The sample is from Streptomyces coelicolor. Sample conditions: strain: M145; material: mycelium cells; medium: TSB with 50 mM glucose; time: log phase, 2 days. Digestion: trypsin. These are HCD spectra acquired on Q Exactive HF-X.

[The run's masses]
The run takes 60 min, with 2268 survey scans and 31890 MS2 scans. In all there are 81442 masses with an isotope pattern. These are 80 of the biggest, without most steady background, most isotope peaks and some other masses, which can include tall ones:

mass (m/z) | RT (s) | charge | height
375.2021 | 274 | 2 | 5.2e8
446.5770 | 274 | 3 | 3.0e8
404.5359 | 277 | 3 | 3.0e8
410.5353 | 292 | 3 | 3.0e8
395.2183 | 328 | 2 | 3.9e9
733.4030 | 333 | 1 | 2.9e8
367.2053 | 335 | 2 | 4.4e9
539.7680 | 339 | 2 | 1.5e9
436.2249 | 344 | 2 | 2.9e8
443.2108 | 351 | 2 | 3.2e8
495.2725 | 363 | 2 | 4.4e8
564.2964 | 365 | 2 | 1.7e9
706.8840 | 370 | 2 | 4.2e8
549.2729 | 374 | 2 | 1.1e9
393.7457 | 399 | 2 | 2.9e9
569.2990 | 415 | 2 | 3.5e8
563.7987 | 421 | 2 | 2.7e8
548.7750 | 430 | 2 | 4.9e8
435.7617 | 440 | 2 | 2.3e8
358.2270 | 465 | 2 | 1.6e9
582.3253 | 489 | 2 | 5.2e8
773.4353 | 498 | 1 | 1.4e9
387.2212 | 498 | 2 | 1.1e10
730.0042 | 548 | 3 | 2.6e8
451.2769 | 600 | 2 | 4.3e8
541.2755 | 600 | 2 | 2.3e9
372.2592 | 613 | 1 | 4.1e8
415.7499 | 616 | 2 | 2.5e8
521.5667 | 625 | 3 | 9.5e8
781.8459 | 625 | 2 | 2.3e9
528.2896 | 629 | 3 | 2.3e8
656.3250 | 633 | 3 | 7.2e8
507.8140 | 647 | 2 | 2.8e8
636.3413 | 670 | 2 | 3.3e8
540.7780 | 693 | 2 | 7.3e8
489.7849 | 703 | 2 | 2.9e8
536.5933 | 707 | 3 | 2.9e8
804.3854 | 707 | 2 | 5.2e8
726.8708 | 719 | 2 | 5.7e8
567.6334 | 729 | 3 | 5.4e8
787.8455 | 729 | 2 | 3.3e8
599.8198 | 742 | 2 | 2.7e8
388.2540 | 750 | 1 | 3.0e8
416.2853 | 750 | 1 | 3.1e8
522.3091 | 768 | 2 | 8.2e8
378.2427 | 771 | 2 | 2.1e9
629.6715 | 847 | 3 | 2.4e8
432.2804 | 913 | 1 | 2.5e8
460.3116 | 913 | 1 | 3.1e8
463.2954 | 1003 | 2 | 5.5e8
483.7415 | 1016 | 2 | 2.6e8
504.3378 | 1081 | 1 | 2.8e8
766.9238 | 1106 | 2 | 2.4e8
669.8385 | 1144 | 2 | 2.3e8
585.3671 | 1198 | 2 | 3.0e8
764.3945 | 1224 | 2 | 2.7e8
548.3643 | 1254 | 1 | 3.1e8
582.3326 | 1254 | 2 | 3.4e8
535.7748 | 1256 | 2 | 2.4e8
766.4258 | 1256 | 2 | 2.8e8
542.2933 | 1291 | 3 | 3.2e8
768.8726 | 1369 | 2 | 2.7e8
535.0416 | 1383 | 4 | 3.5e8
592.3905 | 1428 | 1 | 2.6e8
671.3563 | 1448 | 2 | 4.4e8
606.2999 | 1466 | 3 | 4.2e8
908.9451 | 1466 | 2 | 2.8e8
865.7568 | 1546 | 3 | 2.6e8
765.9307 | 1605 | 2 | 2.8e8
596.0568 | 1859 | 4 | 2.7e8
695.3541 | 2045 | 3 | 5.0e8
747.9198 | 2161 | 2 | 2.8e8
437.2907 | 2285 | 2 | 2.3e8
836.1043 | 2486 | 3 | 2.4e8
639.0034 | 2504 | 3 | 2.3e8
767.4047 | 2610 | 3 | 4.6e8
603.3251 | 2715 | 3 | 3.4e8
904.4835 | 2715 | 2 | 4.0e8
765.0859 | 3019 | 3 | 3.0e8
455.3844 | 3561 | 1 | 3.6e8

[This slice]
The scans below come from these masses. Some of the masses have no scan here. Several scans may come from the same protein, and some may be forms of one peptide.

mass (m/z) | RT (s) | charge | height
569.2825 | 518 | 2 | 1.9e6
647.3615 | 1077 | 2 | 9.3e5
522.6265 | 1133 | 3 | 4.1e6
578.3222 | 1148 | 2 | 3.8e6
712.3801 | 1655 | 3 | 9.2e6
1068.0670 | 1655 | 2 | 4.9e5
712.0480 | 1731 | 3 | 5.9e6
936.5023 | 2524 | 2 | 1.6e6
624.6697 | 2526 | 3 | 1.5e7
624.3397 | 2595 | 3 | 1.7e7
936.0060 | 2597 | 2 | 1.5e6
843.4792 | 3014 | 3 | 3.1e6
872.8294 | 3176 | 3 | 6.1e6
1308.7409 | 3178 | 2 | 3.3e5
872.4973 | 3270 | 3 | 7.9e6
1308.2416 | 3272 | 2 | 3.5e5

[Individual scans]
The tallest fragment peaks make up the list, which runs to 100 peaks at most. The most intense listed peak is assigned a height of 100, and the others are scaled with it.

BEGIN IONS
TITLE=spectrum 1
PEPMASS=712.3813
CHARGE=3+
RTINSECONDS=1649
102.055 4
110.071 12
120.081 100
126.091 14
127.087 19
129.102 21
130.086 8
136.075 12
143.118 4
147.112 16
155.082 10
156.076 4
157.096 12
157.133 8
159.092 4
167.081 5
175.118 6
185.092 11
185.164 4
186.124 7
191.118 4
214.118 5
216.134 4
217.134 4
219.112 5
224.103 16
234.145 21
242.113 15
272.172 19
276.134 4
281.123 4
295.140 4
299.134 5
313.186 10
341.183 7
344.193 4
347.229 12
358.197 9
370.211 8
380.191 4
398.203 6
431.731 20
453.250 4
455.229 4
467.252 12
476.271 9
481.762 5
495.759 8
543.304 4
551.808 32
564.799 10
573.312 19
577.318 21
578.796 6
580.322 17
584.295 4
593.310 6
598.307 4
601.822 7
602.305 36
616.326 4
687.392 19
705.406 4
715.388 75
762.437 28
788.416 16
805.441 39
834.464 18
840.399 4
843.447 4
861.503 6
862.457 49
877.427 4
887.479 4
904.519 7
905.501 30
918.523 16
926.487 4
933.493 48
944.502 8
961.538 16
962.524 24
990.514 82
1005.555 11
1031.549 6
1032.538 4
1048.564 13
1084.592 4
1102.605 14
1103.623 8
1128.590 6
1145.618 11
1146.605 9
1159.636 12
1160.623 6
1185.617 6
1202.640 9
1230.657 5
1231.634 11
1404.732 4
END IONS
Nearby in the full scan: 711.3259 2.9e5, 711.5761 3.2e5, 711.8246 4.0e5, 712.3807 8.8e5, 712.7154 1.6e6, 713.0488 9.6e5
Proposed sequence: RPGGSFIFAGPSGVGK(+43.01)TELSK
Posterior probability: 90%
Runners-up: none
Source protein: Clp-family ATP-binding protease (SCO3373, Q9S6T8)
Marked peaks: 102.06 [immonium E], 120.08 [immonium F], 127.09 [internal PG-CO], 129.10 [y1-H2O], 130.09 [y1-NH3], 147.11 [y1], 155.08 [internal PG], 157.10 [internal GV], 167.08 [internal PS-H2O], 185.09 [internal PS], 191.12 [internal FA-CO], 214.12 [internal GVG], 216.13 [y2-H2O], 219.11 [internal FA], 224.10 [internal GPS-H2O], 234.15 [y2], 242.11 [internal GPS], 276.13 [internal FAG], 299.13 [internal PGGS], 341.18 [internal PSGV], 347.23 [y3], 358.20 [b7 2+], 398.20 [internal PSGVG], 431.73 [b8 2+], 467.25 [b9 2+], 476.27 [y4], 495.76 [b10 2+], 564.80 [y11-NH3 2+], 573.31 [y11 2+], 577.32 [y5], 578.80 [b12-H2O 2+], 584.30 [b6-H2O], 593.31 [y12-NH3 2+], 601.82 [y12 2+], 602.31 [b6], 687.39 [a7], 715.39 [b7], 788.42 [y7-NH3], 805.44 [y7], 834.46 [a8], 862.46 [b8], 887.48 [y8-NH3], 904.52 [y8], 905.50 [a9], 933.49 [b9], 944.50 [y9-NH3], 961.54 [y9], 962.52 [a10], 990.51 [b10], 1048.56 [y10], 1128.59 [y11-NH3], 1145.62 [y11], 1185.62 [y12-NH3], 1202.64 [y12], 1231.63 [b13]

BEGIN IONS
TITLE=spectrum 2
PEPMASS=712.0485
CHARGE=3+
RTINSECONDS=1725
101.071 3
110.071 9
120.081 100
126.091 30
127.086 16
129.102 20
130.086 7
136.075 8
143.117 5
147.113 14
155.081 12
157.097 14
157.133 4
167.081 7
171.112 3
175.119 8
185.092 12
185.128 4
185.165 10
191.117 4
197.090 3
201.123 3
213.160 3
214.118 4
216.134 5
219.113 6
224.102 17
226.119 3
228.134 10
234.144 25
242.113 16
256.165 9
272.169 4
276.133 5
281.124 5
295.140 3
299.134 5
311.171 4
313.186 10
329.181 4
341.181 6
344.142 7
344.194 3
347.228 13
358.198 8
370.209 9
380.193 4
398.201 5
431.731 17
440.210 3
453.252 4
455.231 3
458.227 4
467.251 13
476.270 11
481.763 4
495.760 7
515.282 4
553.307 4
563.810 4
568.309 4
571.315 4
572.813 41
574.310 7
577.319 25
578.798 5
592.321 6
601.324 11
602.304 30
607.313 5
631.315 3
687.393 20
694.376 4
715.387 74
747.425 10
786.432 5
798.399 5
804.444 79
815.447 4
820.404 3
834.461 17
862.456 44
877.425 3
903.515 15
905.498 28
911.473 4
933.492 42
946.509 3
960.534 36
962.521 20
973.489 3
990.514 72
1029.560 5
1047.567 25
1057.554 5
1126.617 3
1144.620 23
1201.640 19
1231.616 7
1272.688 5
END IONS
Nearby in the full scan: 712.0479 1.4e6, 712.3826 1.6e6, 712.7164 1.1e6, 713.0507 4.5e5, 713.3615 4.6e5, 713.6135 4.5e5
Compared with scan 1, the neutral mass is about 1.00 Da lighter. The peaks in common include that scan's b10, b10 2+, b13, y1, y2, y3, y4 and y5. Shifted by that mass: that scan's y7 to 804.44, y8 to 903.52, y9 to 960.53, y10 to 1047.57, y11 to 1144.62.
Proposed sequence: RPGGSFIFAGPSGVGK(+42.01)TELSK
Posterior probability: 99%
Runners-up: none
Source protein: Clp-family ATP-binding protease (SCO3373, Q9S6T8)
Marked peaks: 120.08 [immonium F], 126.09 [immonium K(ac)-NH3], 127.09 [internal PG-CO], 129.10 [y1-H2O], 130.09 [y1-NH3], 143.12 [immonium K(ac)], 147.11 [y1], 155.08 [internal PG], 157.10 [internal GV], 167.08 [internal PS-H2O], 185.09 [internal PS], 191.12 [internal FA-CO], 201.12 [internal LS], 214.12 [internal GVG], 216.13 [y2-H2O], 219.11 [internal FA], 224.10 [internal GPS-H2O], 226.12 [internal AGP], 228.13 [internal GK(+42.01)], 234.14 [y2], 242.11 [internal GPS], 276.13 [internal FAG], 299.13 [internal PGGS], 311.17 [internal GK(+42.01)T-H2O], 329.18 [internal GK(+42.01)T], 341.18 [internal PSGV], 347.23 [y3], 358.20 [b7 2+], 398.20 [internal PSGVG], 431.73 [b8 2+], 455.23 [b5], 458.23 [internal GK(+42.01)TE], 467.25 [b9 2+], 476.27 [y4], 495.76 [b10 2+], 515.28 [y10-H2O 2+], 563.81 [y11-H2O 2+], 568.31 [internal PSGVGK(+42.01)], 572.81 [y11 2+], 574.31 [a6], 577.32 [y5], 578.80 [b12-H2O 2+], 592.32 [y12-H2O 2+], 601.32 [y12 2+], 602.30 [b6], 607.31 [b13-H2O 2+], 687.39 [a7], 715.39 [b7], 747.43 [y6], 786.43 [y7-H2O], 804.44 [y7], 834.46 [a8], 862.46 [b8], 903.52 [y8], 905.50 [a9], 933.49 [b9], 960.53 [y9], 962.52 [a10], 973.49 [b10-NH3], 990.51 [b10], 1029.56 [y10-H2O], 1047.57 [y10], 1126.62 [y11-H2O], 1144.62 [y11], 1201.64 [y12], 1231.62 [b13], 1272.69 [y13]

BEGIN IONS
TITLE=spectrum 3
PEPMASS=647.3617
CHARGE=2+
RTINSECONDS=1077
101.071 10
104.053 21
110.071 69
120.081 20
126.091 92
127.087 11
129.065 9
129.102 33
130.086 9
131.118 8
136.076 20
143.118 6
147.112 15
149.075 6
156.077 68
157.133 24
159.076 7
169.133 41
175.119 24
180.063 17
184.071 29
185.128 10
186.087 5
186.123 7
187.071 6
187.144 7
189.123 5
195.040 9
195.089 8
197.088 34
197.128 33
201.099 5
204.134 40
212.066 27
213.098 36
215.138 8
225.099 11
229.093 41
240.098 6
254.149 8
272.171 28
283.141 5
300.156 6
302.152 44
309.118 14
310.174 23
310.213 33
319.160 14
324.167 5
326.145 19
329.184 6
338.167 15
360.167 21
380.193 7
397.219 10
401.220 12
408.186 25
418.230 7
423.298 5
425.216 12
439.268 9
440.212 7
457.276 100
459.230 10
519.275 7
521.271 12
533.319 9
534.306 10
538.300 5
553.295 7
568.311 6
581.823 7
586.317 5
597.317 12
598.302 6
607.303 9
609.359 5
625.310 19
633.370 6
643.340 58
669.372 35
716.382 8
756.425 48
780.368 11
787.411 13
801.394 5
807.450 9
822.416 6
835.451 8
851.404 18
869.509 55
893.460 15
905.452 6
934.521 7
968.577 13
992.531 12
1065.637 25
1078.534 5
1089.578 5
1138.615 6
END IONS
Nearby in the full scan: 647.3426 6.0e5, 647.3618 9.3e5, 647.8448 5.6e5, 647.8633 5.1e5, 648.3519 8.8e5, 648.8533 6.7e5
Proposed sequence: NNPVLIGEPGVGK
Posterior probability: 99%
Runners-up: none
Source protein: Clp-family ATP-binding protease (SCO3373, Q9S6T8)
Marked peaks: 129.10 [y1-H2O], 130.09 [y1-NH3], 147.11 [y1], 186.12 [y2-H2O], 201.10 [a2], 204.13 [y2], 212.07 [b2-NH3], 229.09 [b2], 254.15 [internal PGV], 300.16 [internal IGE], 309.12 [b3-NH3], 310.21 [internal PVL], 326.15 [b3], 397.22 [a4], 408.19 [b4-NH3], 423.30 [internal PVLI], 425.22 [b4], 457.28 [y5], 521.27 [b5-NH3], 533.32 [y11 2+], 538.30 [b5], 568.31 [y6-H2O], 581.82 [y12-NH3 2+], 586.32 [y6], 609.36 [internal PVLIGE], 633.37 [b6-H2O], 643.34 [y7], 756.43 [y8], 869.51 [y9], 968.58 [y10], 1065.64 [y11]

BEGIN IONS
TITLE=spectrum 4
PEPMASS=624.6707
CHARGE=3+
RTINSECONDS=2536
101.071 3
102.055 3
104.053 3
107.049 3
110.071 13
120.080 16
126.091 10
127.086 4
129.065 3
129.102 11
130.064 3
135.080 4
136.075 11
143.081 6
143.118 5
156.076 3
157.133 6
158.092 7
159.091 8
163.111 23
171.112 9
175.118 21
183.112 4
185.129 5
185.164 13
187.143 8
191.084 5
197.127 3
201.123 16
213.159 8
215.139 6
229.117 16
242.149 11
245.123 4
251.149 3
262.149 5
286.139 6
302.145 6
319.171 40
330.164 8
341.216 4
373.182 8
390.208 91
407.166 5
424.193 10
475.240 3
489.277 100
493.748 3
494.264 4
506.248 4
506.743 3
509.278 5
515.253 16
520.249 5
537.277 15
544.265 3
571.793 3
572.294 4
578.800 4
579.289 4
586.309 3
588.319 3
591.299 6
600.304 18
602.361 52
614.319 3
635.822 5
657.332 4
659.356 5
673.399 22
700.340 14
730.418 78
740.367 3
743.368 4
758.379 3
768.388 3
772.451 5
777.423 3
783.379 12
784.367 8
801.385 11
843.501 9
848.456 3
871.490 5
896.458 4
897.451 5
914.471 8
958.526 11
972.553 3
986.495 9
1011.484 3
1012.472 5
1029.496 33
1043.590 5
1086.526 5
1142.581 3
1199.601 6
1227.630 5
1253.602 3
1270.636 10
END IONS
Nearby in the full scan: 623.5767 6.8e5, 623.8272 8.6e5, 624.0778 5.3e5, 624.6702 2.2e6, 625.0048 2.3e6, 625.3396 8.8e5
Proposed sequence: DK(+43.01)HLYTLDLGALVAGSR
Posterior probability: 90%
Runners-up: none
Source protein: Clp-family ATP-binding protease (SCO3373, Q9S6T8)
Marked peaks: 101.07 [internal GA-CO], 110.07 [immonium H], 129.07 [internal GA], 136.08 [immonium Y], 143.12 [internal LG-CO], 157.13 [internal AL-CO], 158.09 [y1-NH3], 171.11 [internal LG], 175.12 [y1], 185.13 [internal AL], 185.16 [internal LV-CO], 187.14 [internal TL-CO], 197.13 [internal TL-H2O], 201.12 [internal LD-CO], 213.16 [internal LV], 215.14 [internal TL], 229.12 [internal LD], 242.15 [internal LGA], 245.12 [y2-NH3], 251.15 [internal HL], 262.15 [y2], 286.14 [internal DLG], 302.15 [y3-NH3], 319.17 [y3], 330.16 [internal TLD], 341.22 [internal GALV], 373.18 [y4-NH3], 390.21 [y4], 407.17 [b3-NH3], 424.19 [b3], 489.28 [y5], 506.25 [b8-H2O 2+], 506.74 [b8-NH3 2+], 509.28 [a4], 515.25 [b8 2+], 520.25 [b4-NH3], 537.28 [b4], 571.79 [b9 2+], 572.29 [b9 2+ M+1], 591.30 [b10-H2O 2+], 600.30 [b10 2+], 602.36 [y6], 635.82 [b11 2+], 659.36 [y13-H2O 2+], 673.40 [y7], 700.34 [b5], 730.42 [y8], 777.42 [b14 2+], 783.38 [b6-H2O], 784.37 [b6-NH3], 801.39 [b6], 843.50 [y9], 896.46 [b7-H2O], 897.45 [b7-NH3], 914.47 [b7], 958.53 [y10], 1011.48 [b8-H2O], 1012.47 [b8-NH3], 1029.50 [b8], 1142.58 [b9], 1199.60 [b10], 1253.60 [b11-NH3], 1270.64 [b11]

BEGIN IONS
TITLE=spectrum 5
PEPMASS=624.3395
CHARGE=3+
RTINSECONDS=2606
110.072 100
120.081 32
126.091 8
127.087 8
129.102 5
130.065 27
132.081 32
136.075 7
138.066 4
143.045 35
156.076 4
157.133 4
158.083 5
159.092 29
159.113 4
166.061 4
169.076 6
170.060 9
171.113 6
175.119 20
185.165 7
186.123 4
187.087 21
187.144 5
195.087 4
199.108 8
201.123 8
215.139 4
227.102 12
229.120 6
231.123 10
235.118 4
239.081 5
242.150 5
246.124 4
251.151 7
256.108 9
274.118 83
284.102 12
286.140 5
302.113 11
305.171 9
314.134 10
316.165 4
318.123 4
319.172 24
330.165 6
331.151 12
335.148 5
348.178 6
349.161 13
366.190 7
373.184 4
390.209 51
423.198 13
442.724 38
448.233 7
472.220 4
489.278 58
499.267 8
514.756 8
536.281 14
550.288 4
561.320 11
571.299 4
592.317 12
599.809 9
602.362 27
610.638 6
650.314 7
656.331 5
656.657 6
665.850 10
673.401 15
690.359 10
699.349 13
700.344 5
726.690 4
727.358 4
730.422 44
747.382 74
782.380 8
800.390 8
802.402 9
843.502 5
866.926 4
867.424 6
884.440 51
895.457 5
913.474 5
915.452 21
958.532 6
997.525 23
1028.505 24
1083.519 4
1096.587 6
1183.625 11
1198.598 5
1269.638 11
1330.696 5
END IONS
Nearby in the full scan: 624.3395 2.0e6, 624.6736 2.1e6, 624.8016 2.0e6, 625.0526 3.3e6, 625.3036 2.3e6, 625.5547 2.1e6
Against scan 4, the neutral mass is about 0.99 Da lighter. Recurring here: that scan's y3, y4, y5, y6, y7, y8, y9 and y10. Moved by the same mass: that scan's b3 to 423.20, b4 to 536.28, b5 to 699.35, b6 to 800.39, b7 to 913.47.
Proposed sequence: DK(+42.01)HLYTLDLGALVAGSR
Posterior probability: 99%
Runners-up: none
Source protein: Clp-family ATP-binding protease (SCO3373, Q9S6T8)
Marked peaks: 110.07 [immonium H], 126.09 [immonium K(ac)-NH3], 136.08 [immonium Y], 175.12 [y1], 242.15 [internal LGA], 286.14 [b2], 319.17 [y3], 330.17 [internal TLD], 373.18 [y4-NH3], 390.21 [y4], 423.20 [b3], 448.23 [b7-H2O 2+], 489.28 [y5], 514.76 [b8 2+], 536.28 [b4], 571.30 [b9 2+], 599.81 [b10 2+], 602.36 [y6], 673.40 [y7], 699.35 [b5], 730.42 [y8], 782.38 [b6-H2O], 800.39 [b6], 843.50 [y9], 895.46 [b7-H2O], 913.47 [b7], 958.53 [y10], 1028.51 [b8], 1198.60 [b10], 1269.64 [b11]

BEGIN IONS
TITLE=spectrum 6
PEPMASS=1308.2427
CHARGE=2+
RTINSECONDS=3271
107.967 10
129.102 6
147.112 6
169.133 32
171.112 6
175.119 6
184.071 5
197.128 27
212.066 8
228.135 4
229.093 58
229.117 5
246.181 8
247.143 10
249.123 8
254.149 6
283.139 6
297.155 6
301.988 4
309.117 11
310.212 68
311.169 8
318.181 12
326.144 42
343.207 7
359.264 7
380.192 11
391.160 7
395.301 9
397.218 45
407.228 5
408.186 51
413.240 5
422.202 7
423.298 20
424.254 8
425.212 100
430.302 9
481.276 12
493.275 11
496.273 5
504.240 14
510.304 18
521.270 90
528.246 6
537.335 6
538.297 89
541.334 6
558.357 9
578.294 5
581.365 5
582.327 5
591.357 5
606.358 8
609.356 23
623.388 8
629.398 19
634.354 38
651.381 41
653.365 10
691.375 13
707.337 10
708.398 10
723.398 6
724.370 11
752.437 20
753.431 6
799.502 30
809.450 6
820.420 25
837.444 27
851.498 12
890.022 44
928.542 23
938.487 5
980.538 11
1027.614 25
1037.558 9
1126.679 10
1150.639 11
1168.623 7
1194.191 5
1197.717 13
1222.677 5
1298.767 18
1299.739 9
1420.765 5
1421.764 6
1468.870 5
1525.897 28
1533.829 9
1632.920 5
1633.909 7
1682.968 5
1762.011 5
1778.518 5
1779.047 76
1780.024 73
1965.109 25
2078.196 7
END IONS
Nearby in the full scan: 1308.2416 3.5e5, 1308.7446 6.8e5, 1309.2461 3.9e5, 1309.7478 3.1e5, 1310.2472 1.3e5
Compared with scan 3, the neutral mass is about 1321.76 Da heavier. Recurring here: that scan's b2, b3, b4, b5 and y1. Shifted by that mass, divided by the ion's charge: that scan's y2 to 1525.90 (y15 here), y5 to 1779.05 (y18 here), y7 to 1965.11 (y20 here), y8 to 2078.20 (y21 here), y11 2+ to 1194.19 (y24 2+ here).
Proposed sequence: NNPVLIGEPGVGK(+42.01)TAVVEGLAQAIVK
Posterior probability: 99%
Runners-up: none
Source protein: Clp-family ATP-binding protease (SCO3373, Q9S6T8)
Marked peaks: 129.10 [y1-H2O], 147.11 [y1], 169.13 [internal PV-CO], 171.11 [internal IG], 197.13 [internal PV], 212.07 [b2-NH3], 228.14 [internal GK(+42.01)], 229.09 [b2], 229.12 [internal VE], 246.18 [y2], 254.15 [internal PGV], 309.12 [b3-NH3], 310.21 [internal PVL], 311.17 [internal NPV], 326.14 [b3], 359.26 [y3], 397.22 [a4], 408.19 [b4-NH3], 413.24 [internal LIGE], 423.30 [internal PVLI], 424.25 [internal NPVL], 425.21 [b4], 430.30 [y4], 481.28 [internal PGVGK(+42.01)], 510.30 [a5], 521.27 [b5-NH3], 538.30 [b5], 541.33 [y5-NH3], 558.36 [y5], 582.33 [internal PGVGK(+42.01)T], 609.36 [internal PVLIGE], 623.39 [a6], 629.40 [y6], 634.35 [b6-NH3], 651.38 [b6], 691.38 [b7-NH3], 708.40 [b7], 799.50 [y8], 809.45 [a8], 820.42 [b8-NH3], 837.44 [b8], 890.02 [y18 2+], 928.54 [y9], 1027.61 [y10], 1126.68 [y11], 1194.19 [y24 2+], 1197.72 [y12], 1298.77 [y13], 1299.74 [precursor-NH3 2+], 1468.87 [y14], 1525.90 [y15], 1762.01 [y18-NH3], 1779.05 [y18], 1965.11 [y20], 2078.20 [y21]

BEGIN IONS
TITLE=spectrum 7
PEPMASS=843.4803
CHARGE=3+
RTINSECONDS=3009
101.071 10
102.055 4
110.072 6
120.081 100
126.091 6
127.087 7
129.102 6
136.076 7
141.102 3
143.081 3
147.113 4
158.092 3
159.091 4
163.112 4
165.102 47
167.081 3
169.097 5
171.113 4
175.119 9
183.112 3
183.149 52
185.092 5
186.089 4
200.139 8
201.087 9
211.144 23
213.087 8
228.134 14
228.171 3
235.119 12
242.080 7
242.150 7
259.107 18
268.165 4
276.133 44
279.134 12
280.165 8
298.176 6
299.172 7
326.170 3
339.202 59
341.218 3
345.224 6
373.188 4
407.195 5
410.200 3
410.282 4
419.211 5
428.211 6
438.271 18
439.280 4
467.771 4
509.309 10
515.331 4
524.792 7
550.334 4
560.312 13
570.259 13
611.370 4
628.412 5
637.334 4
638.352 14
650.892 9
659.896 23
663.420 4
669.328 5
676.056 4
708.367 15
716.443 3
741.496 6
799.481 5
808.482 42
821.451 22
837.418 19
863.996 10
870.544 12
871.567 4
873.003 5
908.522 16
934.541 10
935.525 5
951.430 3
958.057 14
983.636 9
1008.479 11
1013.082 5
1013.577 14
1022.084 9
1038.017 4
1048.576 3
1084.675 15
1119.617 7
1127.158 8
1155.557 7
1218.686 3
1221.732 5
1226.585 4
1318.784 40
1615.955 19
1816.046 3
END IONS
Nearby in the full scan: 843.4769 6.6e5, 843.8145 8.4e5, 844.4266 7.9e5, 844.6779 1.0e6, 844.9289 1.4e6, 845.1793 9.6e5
Proposed sequence: FQPIQVAEPSLPHTIEILK(+42.01)GLR
Posterior probability: 99%
Runners-up: none
Source protein: Clp-family ATP-binding protease (SCO3373, Q9S6T8)
Marked peaks: 101.07 [immonium Q], 102.06 [immonium E], 110.07 [immonium H], 120.08 [immonium F], 126.09 [immonium K(ac)-NH3], 158.09 [y1-NH3], 167.08 [internal PS-H2O], 171.11 [internal VA], 175.12 [y1], 183.15 [internal PI-CO], 185.09 [internal PS], 200.14 [internal QV-CO], 201.09 [internal AE], 211.14 [internal PI], 228.13 [internal QV], 235.12 [internal PH], 242.15 [internal IQ], 259.11 [b2-NH3], 276.13 [b2], 280.17 [internal PSL-H2O], 298.18 [internal PSL], 299.17 [internal QVA], 339.20 [internal QPI], 341.22 [internal IQV], 345.22 [y3], 373.19 [b3], 428.21 [internal QVAE], 438.27 [internal PIQV], 509.31 [internal PIQVA], 515.33 [y4], 611.37 [y10 2+], 628.41 [y5], 638.35 [internal PIQVAE], 650.89 [y11-H2O 2+], 659.90 [y11 2+], 716.44 [y12 2+], 741.50 [y6], 799.48 [y14-H2O 2+], 808.48 [y14 2+], 864.00 [y15-H2O 2+], 870.54 [y7], 873.00 [y15 2+], 908.52 [y16 2+], 958.06 [y17 2+], 1013.08 [y18-H2O 2+], 1013.58 [y18-NH3 2+], 1022.08 [y18 2+], 1084.68 [y9], 1127.16 [y20 2+], 1221.73 [y10], 1318.78 [y11], 1615.96 [y14], 1816.05 [y16]

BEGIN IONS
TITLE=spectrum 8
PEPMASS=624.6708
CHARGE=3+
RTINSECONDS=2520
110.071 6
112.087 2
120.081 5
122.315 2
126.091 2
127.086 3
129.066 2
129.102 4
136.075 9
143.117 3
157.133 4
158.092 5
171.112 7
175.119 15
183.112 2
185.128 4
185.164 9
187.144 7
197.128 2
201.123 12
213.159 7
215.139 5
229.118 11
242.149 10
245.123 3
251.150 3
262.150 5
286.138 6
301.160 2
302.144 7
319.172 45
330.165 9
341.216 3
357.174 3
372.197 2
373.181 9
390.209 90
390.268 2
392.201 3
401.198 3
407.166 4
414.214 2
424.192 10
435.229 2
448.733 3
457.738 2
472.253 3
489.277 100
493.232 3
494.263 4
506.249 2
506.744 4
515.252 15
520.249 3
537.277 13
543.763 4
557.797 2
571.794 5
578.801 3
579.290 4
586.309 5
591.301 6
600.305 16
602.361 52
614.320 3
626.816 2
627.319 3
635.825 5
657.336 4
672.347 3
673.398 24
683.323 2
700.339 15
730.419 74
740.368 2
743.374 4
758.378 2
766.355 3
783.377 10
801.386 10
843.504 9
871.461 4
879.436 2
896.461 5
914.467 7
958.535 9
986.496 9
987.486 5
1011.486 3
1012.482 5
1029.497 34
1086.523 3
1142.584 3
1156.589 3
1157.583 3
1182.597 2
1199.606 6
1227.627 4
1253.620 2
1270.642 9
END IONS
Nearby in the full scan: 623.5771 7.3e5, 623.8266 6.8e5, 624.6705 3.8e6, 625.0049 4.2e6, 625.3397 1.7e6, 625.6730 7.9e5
The same precursor as scan 4 and at about the same time. Recurring here: that scan's y3, y4, y5, y6, y7, y8, y9 and y10.
Proposed sequence: DK(+43.01)HLYTLDLGALVAGSR
Posterior probability: 90%
Runners-up: none
Source protein: Clp-family ATP-binding protease (SCO3373, Q9S6T8)
Marked peaks: 110.07 [immonium H], 112.09 [immonium R-NH3], 129.07 [internal GA], 136.08 [immonium Y], 143.12 [internal LG-CO], 157.13 [internal AL-CO], 158.09 [y1-NH3], 171.11 [internal LG], 175.12 [y1], 185.13 [internal AL], 185.16 [internal LV-CO], 187.14 [internal TL-CO], 197.13 [internal TL-H2O], 201.12 [internal LD-CO], 213.16 [internal LV], 215.14 [internal TL], 229.12 [internal LD], 242.15 [internal LGA], 245.12 [y2-NH3], 251.15 [internal HL], 262.15 [y2], 286.14 [internal DLG], 301.16 [y3-H2O], 302.14 [y3-NH3], 319.17 [y3], 330.17 [internal TLD], 341.22 [internal GALV], 357.17 [internal DLGA], 372.20 [y4-H2O], 373.18 [y4-NH3], 390.21 [y4], 401.20 [b6 2+], 407.17 [b3-NH3], 414.21 [internal HLY], 424.19 [b3], 448.73 [b7-H2O 2+], 457.74 [b7 2+], 472.25 [y5-NH3], 489.28 [y5], 493.23 [internal YTLD], 506.25 [b8-H2O 2+], 506.74 [b8-NH3 2+], 515.25 [b8 2+], 520.25 [b4-NH3], 537.28 [b4], 571.79 [b9 2+], 591.30 [b10-H2O 2+], 600.31 [b10 2+], 602.36 [y6], 626.82 [b11-H2O 2+], 627.32 [b11-H2O 2+ M+1], 635.83 [b11 2+], 672.35 [a5], 673.40 [y7], 700.34 [b5], 730.42 [y8], 783.38 [b6-H2O], 801.39 [b6], 843.50 [y9], 896.46 [b7-H2O], 914.47 [b7], 958.54 [y10], 1011.49 [b8-H2O], 1029.50 [b8], 1142.58 [b9], 1199.61 [b10], 1253.62 [b11-NH3], 1270.64 [b11]

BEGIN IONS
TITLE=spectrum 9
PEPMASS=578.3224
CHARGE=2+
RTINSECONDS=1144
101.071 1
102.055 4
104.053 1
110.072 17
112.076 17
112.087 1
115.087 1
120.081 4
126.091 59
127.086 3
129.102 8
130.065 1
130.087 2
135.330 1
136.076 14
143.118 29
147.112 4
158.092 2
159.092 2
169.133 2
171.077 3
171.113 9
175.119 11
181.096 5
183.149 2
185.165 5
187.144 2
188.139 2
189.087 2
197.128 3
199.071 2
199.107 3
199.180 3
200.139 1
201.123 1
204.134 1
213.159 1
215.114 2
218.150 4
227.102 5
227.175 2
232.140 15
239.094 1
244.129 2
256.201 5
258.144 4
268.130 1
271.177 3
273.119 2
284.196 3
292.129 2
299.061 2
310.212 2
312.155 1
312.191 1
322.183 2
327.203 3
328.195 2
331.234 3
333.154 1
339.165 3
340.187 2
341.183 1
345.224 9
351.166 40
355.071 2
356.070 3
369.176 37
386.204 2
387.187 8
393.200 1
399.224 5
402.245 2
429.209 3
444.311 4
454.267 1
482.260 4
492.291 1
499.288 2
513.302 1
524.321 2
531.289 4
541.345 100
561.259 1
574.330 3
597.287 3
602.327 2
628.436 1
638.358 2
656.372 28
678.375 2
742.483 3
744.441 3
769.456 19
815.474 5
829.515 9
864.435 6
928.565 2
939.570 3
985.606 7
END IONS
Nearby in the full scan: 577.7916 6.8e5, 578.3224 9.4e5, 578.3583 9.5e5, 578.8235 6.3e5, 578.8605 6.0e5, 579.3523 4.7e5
Proposed sequence: ESK(+42.01)LDPVIGR
Posterior probability: 98%
Runners-up: none
Source protein: Clp-family ATP-binding protease (SCO3373, Q9S6T8)
Marked peaks: 102.06 [a1], 112.09 [immonium R-NH3], 126.09 [immonium K(ac)-NH3], 143.12 [immonium K(ac)], 158.09 [y1-NH3], 169.13 [internal PV-CO], 171.11 [internal IG], 175.12 [y1], 185.17 [internal VI-CO], 189.09 [a2], 197.13 [internal PV], 199.07 [b2-H2O], 213.16 [internal VI], 215.11 [y2-NH3], 232.14 [y2], 256.20 [internal K(+42.01)L-CO], 258.14 [internal SK(+42.01)], 271.18 [y5 2+], 284.20 [internal K(+42.01)L], 310.21 [internal PVI], 312.16 [internal DPV], 328.20 [y3-NH3], 345.22 [y3], 369.18 [b3-H2O], 387.19 [b3], 399.22 [internal K(+42.01)LD], 482.26 [b4-H2O], 524.32 [y5-NH3], 541.35 [y5], 597.29 [b5-H2O], 638.36 [y6-H2O], 656.37 [y6], 769.46 [y7], 939.57 [y8]

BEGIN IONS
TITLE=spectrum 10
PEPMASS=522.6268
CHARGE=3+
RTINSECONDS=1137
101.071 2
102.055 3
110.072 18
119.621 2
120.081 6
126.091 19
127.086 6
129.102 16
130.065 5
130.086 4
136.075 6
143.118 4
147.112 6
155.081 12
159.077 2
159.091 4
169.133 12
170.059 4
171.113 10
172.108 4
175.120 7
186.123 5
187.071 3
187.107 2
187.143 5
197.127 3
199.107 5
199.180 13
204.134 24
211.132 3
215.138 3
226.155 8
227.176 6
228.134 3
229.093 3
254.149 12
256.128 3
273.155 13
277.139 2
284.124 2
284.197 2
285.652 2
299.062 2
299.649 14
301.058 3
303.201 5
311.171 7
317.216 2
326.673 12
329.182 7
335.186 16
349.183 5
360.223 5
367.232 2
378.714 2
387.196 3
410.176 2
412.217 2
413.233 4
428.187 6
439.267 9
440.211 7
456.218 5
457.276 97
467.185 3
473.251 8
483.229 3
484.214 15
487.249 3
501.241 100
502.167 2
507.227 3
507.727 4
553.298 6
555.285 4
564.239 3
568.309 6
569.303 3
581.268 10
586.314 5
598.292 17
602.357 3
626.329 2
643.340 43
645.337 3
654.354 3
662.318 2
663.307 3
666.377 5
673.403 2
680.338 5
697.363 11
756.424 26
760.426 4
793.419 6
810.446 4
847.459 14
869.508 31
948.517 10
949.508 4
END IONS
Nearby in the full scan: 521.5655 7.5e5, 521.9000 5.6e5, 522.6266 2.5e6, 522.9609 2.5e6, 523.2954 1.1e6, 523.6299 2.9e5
Relative to scan 3, the neutral mass is about 272.15 Da heavier. Shared peaks include that scan's y1, y2, y5, y6, y7, y8 and y9. Shifted by that mass: scan 3's b2 to 501.24 (b4 here), b3 to 598.29 (b5 here), b4 to 697.36 (b6 here), b5 to 810.45 (b7 here).
Proposed sequence: TK(+43.01)NNPVLIGEPGVGK
Posterior probability: 60%
Runners-up: (+43.01)-TKNNPVLIGEPGVGK (confidence 25%)
Source protein: Clp-family ATP-binding protease (SCO3373, Q9S6T8)
Marked peaks (first sequence): 102.06 [immonium E], 127.09 [internal PG-CO], 129.10 [y1-H2O], 130.09 [y1-NH3], 143.12 [internal IG-CO], 147.11 [y1], 155.08 [internal PG], 159.08 [internal GE-CO], 169.13 [internal PV-CO], 171.11 [internal IG], 186.12 [y2-H2O], 187.07 [internal GE], 187.11 [y2-NH3], 197.13 [internal PV], 199.18 [internal LI-CO], 204.13 [y2], 227.18 [internal LI], 229.09 [internal NN], 254.15 [internal PGV], 256.13 [b2-NH3], 273.16 [b2], 284.12 [internal GEP], 284.20 [internal LIG], 299.65 [b5 2+], 303.20 [y3], 311.17 [internal NPV], 349.18 [b6 2+], 360.22 [y4], 378.71 [y8 2+], 387.20 [b3], 457.28 [y5], 483.23 [b4-H2O], 484.21 [b4-NH3], 501.24 [b4], 568.31 [y6-H2O], 581.27 [b5-NH3], 586.31 [y6], 598.29 [b5], 643.34 [y7], 680.34 [b6-NH3], 697.36 [b6], 756.42 [y8], 793.42 [b7-NH3], 810.45 [b7], 869.51 [y9]

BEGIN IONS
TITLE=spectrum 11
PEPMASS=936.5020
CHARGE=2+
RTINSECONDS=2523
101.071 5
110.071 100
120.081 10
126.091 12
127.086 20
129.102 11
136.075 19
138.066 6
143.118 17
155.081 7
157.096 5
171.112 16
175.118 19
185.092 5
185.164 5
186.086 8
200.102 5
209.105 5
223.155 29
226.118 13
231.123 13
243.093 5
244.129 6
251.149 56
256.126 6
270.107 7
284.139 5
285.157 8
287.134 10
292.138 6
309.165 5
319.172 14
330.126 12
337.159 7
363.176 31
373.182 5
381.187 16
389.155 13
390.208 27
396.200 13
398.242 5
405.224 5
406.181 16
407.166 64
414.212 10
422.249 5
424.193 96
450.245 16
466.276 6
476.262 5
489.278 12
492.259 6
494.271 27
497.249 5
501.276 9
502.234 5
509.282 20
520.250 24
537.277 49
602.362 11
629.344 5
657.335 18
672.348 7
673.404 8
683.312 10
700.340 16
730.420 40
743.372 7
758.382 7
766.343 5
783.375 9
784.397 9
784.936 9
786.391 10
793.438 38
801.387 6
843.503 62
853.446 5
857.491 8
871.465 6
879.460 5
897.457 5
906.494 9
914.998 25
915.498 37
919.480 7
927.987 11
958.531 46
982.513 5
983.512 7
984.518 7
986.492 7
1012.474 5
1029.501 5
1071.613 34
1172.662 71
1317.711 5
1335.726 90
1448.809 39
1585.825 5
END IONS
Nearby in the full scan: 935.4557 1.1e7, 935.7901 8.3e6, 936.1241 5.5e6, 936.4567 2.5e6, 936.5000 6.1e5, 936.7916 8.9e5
The same neutral mass as scan 4, at another charge and at about the same time. Shared peaks include scan 4's y3, y4, y5, y6, y7, y8, y9 and y10.
Proposed sequence: DK(+43.01)HLYTLDLGALVAGSR
Posterior probability: 70%
Runners-up: (+43.01)-DKHLYTLDLGALVAGSR (confidence 20%)
Source protein: Clp-family ATP-binding protease (SCO3373, Q9S6T8)
Marked peaks (first sequence): 110.07 [immonium H], 136.08 [immonium Y], 143.12 [internal LG-CO], 171.11 [internal LG], 175.12 [y1], 223.16 [internal HL-CO], 251.15 [internal HL], 270.11 [b2-NH3], 287.13 [b2], 309.17 [internal K(+43.01)H], 319.17 [y3], 373.18 [y4-NH3], 390.21 [y4], 396.20 [a3], 406.18 [b3-H2O], 407.17 [b3-NH3], 414.21 [internal HLY], 422.25 [internal K(+43.01)HL], 424.19 [b3], 489.28 [y5], 509.28 [a4], 520.25 [b4-NH3], 537.28 [b4], 602.36 [y6], 672.35 [a5], 673.40 [y7], 683.31 [b5-NH3], 700.34 [b5], 730.42 [y8], 783.38 [b6-H2O], 793.44 [y15 2+], 801.39 [b6], 843.50 [y9], 927.99 [precursor-NH3 2+], 958.53 [y10], 1012.47 [b8-NH3], 1029.50 [b8], 1071.61 [y11], 1172.66 [y12], 1317.71 [y13-H2O], 1335.73 [y13], 1448.81 [y14]

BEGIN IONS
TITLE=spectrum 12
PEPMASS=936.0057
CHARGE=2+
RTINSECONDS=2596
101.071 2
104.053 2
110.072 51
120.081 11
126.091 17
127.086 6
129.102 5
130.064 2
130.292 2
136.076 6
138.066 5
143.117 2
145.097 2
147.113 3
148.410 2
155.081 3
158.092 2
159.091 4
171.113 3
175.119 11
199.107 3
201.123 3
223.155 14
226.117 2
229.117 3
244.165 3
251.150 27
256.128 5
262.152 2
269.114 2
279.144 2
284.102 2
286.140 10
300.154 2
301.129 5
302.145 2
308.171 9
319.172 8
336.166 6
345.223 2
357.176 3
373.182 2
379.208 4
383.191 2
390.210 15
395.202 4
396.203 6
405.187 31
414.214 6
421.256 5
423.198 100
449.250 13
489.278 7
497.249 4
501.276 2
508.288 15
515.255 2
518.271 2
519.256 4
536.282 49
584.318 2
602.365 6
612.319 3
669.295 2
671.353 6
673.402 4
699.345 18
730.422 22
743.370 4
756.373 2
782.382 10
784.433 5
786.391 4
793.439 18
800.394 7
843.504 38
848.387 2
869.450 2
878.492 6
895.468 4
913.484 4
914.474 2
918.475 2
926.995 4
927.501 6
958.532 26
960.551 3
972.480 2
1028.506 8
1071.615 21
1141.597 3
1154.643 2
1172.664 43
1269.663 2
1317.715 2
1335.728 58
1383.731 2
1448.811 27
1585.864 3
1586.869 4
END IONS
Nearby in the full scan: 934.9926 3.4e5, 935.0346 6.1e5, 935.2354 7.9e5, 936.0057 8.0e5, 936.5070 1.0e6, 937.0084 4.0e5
The same neutral mass as scan 5, at another charge and at about the same time. Recurring here: scan 5's y3, y4, y5, y6, y7, y8, y9 and y10.
Proposed sequence: DK(+42.01)HLYTLDLGALVAGSR
Posterior probability: 99%
Runners-up: none
Source protein: Clp-family ATP-binding protease (SCO3373, Q9S6T8)
Marked peaks: 110.07 [immonium H], 126.09 [immonium K(ac)-NH3], 136.08 [immonium Y], 143.12 [immonium K(ac)], 158.09 [y1-NH3], 171.11 [internal LG], 175.12 [y1], 201.12 [internal LD-CO], 223.16 [internal HL-CO], 229.12 [internal LD], 251.15 [internal HL], 262.15 [y2], 269.11 [b2-NH3], 286.14 [b2], 302.15 [y3-NH3], 308.17 [internal K(+42.01)H], 319.17 [y3], 357.18 [internal DLGA], 373.18 [y4-NH3], 390.21 [y4], 395.20 [a3], 405.19 [b3-H2O], 414.21 [internal HLY], 421.26 [internal K(+42.01)HL], 423.20 [b3], 489.28 [y5], 508.29 [a4], 518.27 [b4-H2O], 519.26 [b4-NH3], 536.28 [b4], 584.32 [internal K(+42.01)HLY], 602.37 [y6], 671.35 [a5], 673.40 [y7], 699.35 [b5], 730.42 [y8], 782.38 [b6-H2O], 784.43 [y15-H2O 2+], 793.44 [y15 2+], 800.39 [b6], 843.50 [y9], 878.49 [y16 2+], 895.47 [b7-H2O], 913.48 [b7], 927.00 [precursor-H2O 2+], 927.50 [precursor-NH3 2+], 958.53 [y10], 1028.51 [b8], 1071.62 [y11], 1141.60 [b9], 1154.64 [y12-H2O], 1172.66 [y12], 1317.72 [y13-H2O], 1335.73 [y13], 1448.81 [y14], 1585.86 [y15], 1586.87 [y15 M+1]

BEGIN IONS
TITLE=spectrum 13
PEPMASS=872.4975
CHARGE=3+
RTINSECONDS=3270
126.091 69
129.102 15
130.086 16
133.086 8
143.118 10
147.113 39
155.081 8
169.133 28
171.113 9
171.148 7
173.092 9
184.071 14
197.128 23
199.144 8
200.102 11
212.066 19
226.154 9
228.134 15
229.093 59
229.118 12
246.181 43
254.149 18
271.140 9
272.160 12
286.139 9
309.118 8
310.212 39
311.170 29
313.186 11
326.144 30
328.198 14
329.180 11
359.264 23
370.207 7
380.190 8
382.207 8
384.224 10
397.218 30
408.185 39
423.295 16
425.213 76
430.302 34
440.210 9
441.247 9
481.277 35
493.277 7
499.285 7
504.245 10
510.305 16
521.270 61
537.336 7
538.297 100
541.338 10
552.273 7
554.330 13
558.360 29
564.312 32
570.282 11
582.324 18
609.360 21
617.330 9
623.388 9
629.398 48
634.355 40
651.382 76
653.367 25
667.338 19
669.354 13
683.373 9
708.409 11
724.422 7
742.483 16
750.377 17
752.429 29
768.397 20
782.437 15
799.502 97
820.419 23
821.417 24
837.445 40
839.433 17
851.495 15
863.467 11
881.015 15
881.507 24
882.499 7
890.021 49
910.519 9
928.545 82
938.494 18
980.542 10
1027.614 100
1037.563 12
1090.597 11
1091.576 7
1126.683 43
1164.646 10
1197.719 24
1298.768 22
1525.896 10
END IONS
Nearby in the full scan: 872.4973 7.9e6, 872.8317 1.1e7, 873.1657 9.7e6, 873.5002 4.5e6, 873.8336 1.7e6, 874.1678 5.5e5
The same neutral mass as scan 6, at another charge and at about the same time. The peaks in common include that scan's y8, y9, y10, y11, y12, y13, y15 and y18 2+.
Proposed sequence: NNPVLIGEPGVGK(+42.01)TAVVEGLAQAIVK
Posterior probability: 99%
Runners-up: none
Source protein: Clp-family ATP-binding protease (SCO3373, Q9S6T8)
Marked peaks: 126.09 [immonium K(ac)-NH3], 129.10 [y1-H2O], 130.09 [y1-NH3], 143.12 [immonium K(ac)], 147.11 [y1], 155.08 [internal PG], 169.13 [internal PV-CO], 171.11 [internal IG], 171.15 [internal VV-CO], 173.09 [internal TA], 197.13 [internal PV], 199.14 [internal VV], 200.10 [internal AQ], 212.07 [b2-NH3], 228.13 [internal GK(+42.01)], 229.09 [b2], 229.12 [internal VE], 246.18 [y2], 254.15 [internal PGV], 271.14 [internal AQA], 272.16 [internal K(+42.01)T], 286.14 [internal VEG], 309.12 [b3-NH3], 310.21 [internal PVL], 311.17 [internal NPV], 313.19 [internal LAQ], 326.14 [b3], 329.18 [internal GK(+42.01)T], 359.26 [y3], 370.21 [internal GLAQ], 384.22 [internal GVGK(+42.01)], 397.22 [a4], 408.19 [b4-NH3], 423.30 [internal PVLI], 425.21 [b4], 430.30 [y4], 481.28 [internal PGVGK(+42.01)], 510.31 [a5], 521.27 [b5-NH3], 538.30 [b5], 541.34 [y5-NH3], 558.36 [y5], 582.32 [internal PGVGK(+42.01)T], 609.36 [internal PVLIGE], 623.39 [a6], 629.40 [y6], 634.36 [b6-NH3], 651.38 [b6], 708.41 [b7], 742.48 [y7], 799.50 [y8], 820.42 [b8-NH3], 821.42 [b8-NH3 M+1], 837.45 [b8], 881.02 [y18-H2O 2+], 881.51 [y18-NH3 2+], 890.02 [y18 2+], 928.55 [y9], 1027.61 [y10], 1090.60 [b11], 1126.68 [y11], 1197.72 [y12], 1298.77 [y13], 1525.90 [y15]

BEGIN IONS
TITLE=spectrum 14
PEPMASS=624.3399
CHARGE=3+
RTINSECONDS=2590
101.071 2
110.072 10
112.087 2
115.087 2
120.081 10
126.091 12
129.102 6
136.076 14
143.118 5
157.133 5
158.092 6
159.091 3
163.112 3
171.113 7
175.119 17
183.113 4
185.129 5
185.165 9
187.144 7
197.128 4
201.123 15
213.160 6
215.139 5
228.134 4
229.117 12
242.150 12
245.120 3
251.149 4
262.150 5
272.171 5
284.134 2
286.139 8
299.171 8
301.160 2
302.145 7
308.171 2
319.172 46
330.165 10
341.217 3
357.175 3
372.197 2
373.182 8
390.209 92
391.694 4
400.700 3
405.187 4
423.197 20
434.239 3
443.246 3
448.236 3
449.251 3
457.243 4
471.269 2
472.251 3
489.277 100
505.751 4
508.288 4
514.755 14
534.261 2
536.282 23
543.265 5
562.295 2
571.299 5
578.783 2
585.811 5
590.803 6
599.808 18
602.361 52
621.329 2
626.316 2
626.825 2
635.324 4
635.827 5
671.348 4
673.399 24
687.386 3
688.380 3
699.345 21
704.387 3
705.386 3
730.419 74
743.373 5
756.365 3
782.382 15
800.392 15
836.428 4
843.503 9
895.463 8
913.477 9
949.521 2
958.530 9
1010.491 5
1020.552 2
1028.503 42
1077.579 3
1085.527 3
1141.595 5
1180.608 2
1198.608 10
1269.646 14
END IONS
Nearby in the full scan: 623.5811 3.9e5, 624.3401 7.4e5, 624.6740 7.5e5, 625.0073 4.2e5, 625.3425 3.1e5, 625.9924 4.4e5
The same neutral mass as scan 12, at another charge and at about the same time. The peaks in common include that scan's y3, y4, y5, y6, y7, y8, y9 and y10.
Proposed sequence: DK(+42.01)HLYTLDLGALVAGSR
Posterior probability: 99%
Runners-up: none
Source protein: Clp-family ATP-binding protease (SCO3373, Q9S6T8)
Marked peaks: 110.07 [immonium H], 112.09 [immonium R-NH3], 126.09 [immonium K(ac)-NH3], 136.08 [immonium Y], 143.12 [immonium K(ac)], 157.13 [internal AL-CO], 158.09 [y1-NH3], 171.11 [internal LG], 175.12 [y1], 185.13 [internal AL], 185.17 [internal LV-CO], 187.14 [internal TL-CO], 197.13 [internal TL-H2O], 201.12 [internal LD-CO], 213.16 [internal LV], 215.14 [internal TL], 228.13 [internal VAG], 229.12 [internal LD], 242.15 [internal LGA], 251.15 [internal HL], 262.15 [y2], 286.14 [b2], 301.16 [y3-H2O], 302.15 [y3-NH3], 308.17 [internal K(+42.01)H], 319.17 [y3], 330.17 [internal TLD], 341.22 [internal GALV], 357.18 [internal DLGA], 372.20 [y4-H2O], 373.18 [y4-NH3], 390.21 [y4], 391.69 [b6-H2O 2+], 400.70 [b6 2+], 405.19 [b3-H2O], 423.20 [b3], 443.25 [internal TLDL], 448.24 [b7-H2O 2+], 457.24 [b7 2+], 471.27 [y5-H2O], 472.25 [y5-NH3], 489.28 [y5], 505.75 [b8-H2O 2+], 508.29 [a4], 514.76 [b8 2+], 536.28 [b4], 562.30 [b9-H2O 2+], 571.30 [b9 2+], 590.80 [b10-H2O 2+], 599.81 [b10 2+], 602.36 [y6], 626.32 [b11-H2O 2+], 635.32 [b11 2+], 635.83 [b11 2+ M+1], 671.35 [a5], 673.40 [y7], 699.35 [b5], 730.42 [y8], 782.38 [b6-H2O], 800.39 [b6], 843.50 [y9], 895.46 [b7-H2O], 913.48 [b7], 958.53 [y10], 1010.49 [b8-H2O], 1028.50 [b8], 1141.60 [b9], 1180.61 [b10-H2O], 1198.61 [b10], 1269.65 [b11]

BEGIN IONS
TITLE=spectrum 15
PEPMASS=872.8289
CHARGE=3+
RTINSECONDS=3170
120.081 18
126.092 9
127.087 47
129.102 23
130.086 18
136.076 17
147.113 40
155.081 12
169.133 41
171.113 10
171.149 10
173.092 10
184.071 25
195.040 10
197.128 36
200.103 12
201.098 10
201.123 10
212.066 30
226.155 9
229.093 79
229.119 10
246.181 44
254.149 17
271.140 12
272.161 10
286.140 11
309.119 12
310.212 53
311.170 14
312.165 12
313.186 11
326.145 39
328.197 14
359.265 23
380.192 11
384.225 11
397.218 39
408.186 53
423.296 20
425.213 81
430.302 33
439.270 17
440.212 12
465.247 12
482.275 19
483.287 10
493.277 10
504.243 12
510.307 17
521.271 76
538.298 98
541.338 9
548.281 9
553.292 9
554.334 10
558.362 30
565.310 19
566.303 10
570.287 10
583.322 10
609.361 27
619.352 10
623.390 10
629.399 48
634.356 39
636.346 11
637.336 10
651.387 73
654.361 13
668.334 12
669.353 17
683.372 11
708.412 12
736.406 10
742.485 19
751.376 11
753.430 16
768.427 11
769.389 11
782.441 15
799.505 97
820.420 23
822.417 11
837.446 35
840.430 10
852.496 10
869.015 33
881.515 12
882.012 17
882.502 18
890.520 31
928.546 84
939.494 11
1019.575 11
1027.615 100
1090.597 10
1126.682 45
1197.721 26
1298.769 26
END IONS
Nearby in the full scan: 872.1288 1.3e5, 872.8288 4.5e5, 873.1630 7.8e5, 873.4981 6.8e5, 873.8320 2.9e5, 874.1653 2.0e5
Proposed sequence: NNPVLIGEPGVGK(+42.01)TAVVEGLAQAIVK isolated at M+1
Posterior probability: 99%
Runners-up: none
Source protein: Clp-family ATP-binding protease (SCO3373, Q9S6T8)
Marked peaks: 126.09 [immonium K(ac)-NH3], 127.09 [internal PG-CO], 129.10 [y1-H2O], 130.09 [y1-NH3], 147.11 [y1], 155.08 [internal PG], 169.13 [internal PV-CO], 171.11 [internal IG], 173.09 [internal TA], 197.13 [internal PV], 200.10 [internal AQ], 201.10 [a2], 201.12 [internal VE-CO], 212.07 [b2-NH3], 229.09 [b2], 229.12 [internal VE], 246.18 [y2], 254.15 [internal PGV], 271.14 [internal AQA], 272.16 [internal K(+42.01)T], 286.14 [internal VEG], 309.12 [b3-NH3], 310.21 [internal PVL], 311.17 [internal NPV], 313.19 [internal LAQ], 326.15 [b3], 359.27 [y3], 384.23 [internal GVGK(+42.01)], 397.22 [a4], 408.19 [b4-NH3], 423.30 [internal PVLI], 425.21 [b4], 430.30 [y4], 510.31 [a5], 521.27 [b5-NH3], 538.30 [b5], 541.34 [y5-NH3], 558.36 [y5], 609.36 [internal PVLIGE], 623.39 [a6], 629.40 [y6], 634.36 [b6-NH3], 651.39 [b6], 736.41 [b15-H2O 2+], 742.49 [y7], 799.51 [y8], 820.42 [b8-NH3], 837.45 [b8], 881.52 [y18-NH3 2+], 882.01 [y18-NH3 2+ M+1], 928.55 [y9], 1027.62 [y10], 1090.60 [b11], 1126.68 [y11], 1197.72 [y12], 1298.77 [y13]

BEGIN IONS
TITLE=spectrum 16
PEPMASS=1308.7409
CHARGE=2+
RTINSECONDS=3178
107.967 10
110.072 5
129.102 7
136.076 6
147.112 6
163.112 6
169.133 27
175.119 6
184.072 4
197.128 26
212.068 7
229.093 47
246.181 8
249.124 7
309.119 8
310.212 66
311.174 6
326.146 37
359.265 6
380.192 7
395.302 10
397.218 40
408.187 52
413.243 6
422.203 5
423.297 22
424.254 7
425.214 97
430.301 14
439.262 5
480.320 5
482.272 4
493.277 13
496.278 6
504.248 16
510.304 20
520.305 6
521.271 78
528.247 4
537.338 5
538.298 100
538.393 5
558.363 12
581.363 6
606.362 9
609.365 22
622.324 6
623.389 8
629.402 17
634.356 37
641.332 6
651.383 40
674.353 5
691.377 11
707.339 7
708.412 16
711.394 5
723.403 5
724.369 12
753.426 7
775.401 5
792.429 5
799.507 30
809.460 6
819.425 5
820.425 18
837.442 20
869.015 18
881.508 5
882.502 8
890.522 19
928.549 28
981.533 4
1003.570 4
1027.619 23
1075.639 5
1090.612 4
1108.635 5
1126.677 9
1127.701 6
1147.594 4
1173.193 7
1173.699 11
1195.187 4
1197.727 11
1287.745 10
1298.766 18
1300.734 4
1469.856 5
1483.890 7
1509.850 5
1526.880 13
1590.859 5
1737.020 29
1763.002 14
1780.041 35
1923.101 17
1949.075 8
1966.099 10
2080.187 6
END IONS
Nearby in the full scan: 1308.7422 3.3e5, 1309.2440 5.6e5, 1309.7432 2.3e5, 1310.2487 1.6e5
Compared with scan 6, the neutral mass is about 1.00 Da heavier. Recurring here: scan 6's y5, y6, y8, y9, y10, y11, y12 and y13. Shifted by that mass, divided by the ion's charge: scan 6's y14 to 1469.86, y15 to 1526.88, y18 to 1780.04, y18 2+ to 890.52, y20 to 1966.10.
Proposed sequence: NNPVLIGEPGVGK(+43.01)TAVVEGLAQAIVK
Posterior probability: 90%
Runners-up: none
Source protein: Clp-family ATP-binding protease (SCO3373, Q9S6T8)
Marked peaks: 129.10 [y1-H2O], 147.11 [y1], 169.13 [internal PV-CO], 197.13 [internal PV], 212.07 [b2-NH3], 229.09 [b2], 246.18 [y2], 309.12 [b3-NH3], 310.21 [internal PVL], 311.17 [internal NPV], 326.15 [b3], 359.27 [y3], 397.22 [a4], 408.19 [b4-NH3], 423.30 [internal PVLI], 424.25 [internal NPVL], 425.21 [b4], 430.30 [y4], 480.32 [internal PVLIG], 482.27 [internal PGVGK(+43.01)], 510.30 [a5], 521.27 [b5-NH3], 538.30 [b5], 558.36 [y5], 609.37 [internal PVLIGE], 623.39 [a6], 629.40 [y6], 634.36 [b6-NH3], 651.38 [b6], 691.38 [b7-NH3], 708.41 [b7], 799.51 [y8], 819.43 [b8-H2O], 820.43 [b8-NH3], 837.44 [b8], 881.51 [y18-H2O 2+], 890.52 [y18 2+], 928.55 [y9], 1027.62 [y10], 1126.68 [y11], 1147.59 [b12], 1197.73 [y12], 1298.77 [y13], 1469.86 [y14], 1509.85 [y15-NH3], 1526.88 [y15], 1763.00 [y18-NH3], 1780.04 [y18], 1949.08 [y20-NH3], 1966.10 [y20]

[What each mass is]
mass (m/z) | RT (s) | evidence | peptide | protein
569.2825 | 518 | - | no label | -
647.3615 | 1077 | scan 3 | NNPVLIGEPGVGK | Clp-family ATP-binding protease (Q9S6T8)
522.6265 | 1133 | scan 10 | TK(+43.01)NNPVLIGEPGVGK (site uncertain) | Clp-family ATP-binding protease (Q9S6T8)
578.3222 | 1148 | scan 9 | ESK(+42.01)LDPVIGR | Clp-family ATP-binding protease (Q9S6T8)
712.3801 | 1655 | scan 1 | RPGGSFIFAGPSGVGK(+43.01)TELSK | Clp-family ATP-binding protease (Q9S6T8)
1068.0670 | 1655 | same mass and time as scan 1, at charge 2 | RPGGSFIFAGPSGVGK(+43.01)TELSK | Clp-family ATP-binding protease (Q9S6T8)
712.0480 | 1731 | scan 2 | RPGGSFIFAGPSGVGK(+42.01)TELSK | Clp-family ATP-binding protease (Q9S6T8)
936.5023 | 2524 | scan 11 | DK(+43.01)HLYTLDLGALVAGSR (site uncertain) | Clp-family ATP-binding protease (Q9S6T8)
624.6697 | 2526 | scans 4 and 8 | DK(+43.01)HLYTLDLGALVAGSR | Clp-family ATP-binding protease (Q9S6T8)
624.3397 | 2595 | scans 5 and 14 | DK(+42.01)HLYTLDLGALVAGSR | Clp-family ATP-binding protease (Q9S6T8)
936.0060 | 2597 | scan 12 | DK(+42.01)HLYTLDLGALVAGSR | Clp-family ATP-binding protease (Q9S6T8)
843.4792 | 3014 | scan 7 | FQPIQVAEPSLPHTIEILK(+42.01)GLR | Clp-family ATP-binding protease (Q9S6T8)
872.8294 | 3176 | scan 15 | NNPVLIGEPGVGK(+42.01)TAVVEGLAQAIVK isolated at M+1 | Clp-family ATP-binding protease (Q9S6T8)
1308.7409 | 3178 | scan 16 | NNPVLIGEPGVGK(+43.01)TAVVEGLAQAIVK | Clp-family ATP-binding protease (Q9S6T8)
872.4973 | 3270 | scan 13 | NNPVLIGEPGVGK(+42.01)TAVVEGLAQAIVK | Clp-family ATP-binding protease (Q9S6T8)
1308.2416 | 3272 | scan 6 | NNPVLIGEPGVGK(+42.01)TAVVEGLAQAIVK | Clp-family ATP-binding protease (Q9S6T8)

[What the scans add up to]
- Scans 1, 2, 3, 4, 5, 6, 7, 8, 9, 10, 11, 12, 13, 14, 15 and 16: 7 peptides of Clp-family ATP-binding protease (SCO3373, Q9S6T8). These scans cover residues 180-189, 204-231, 240-256, 338-359 and 540-560 of its 841 residues.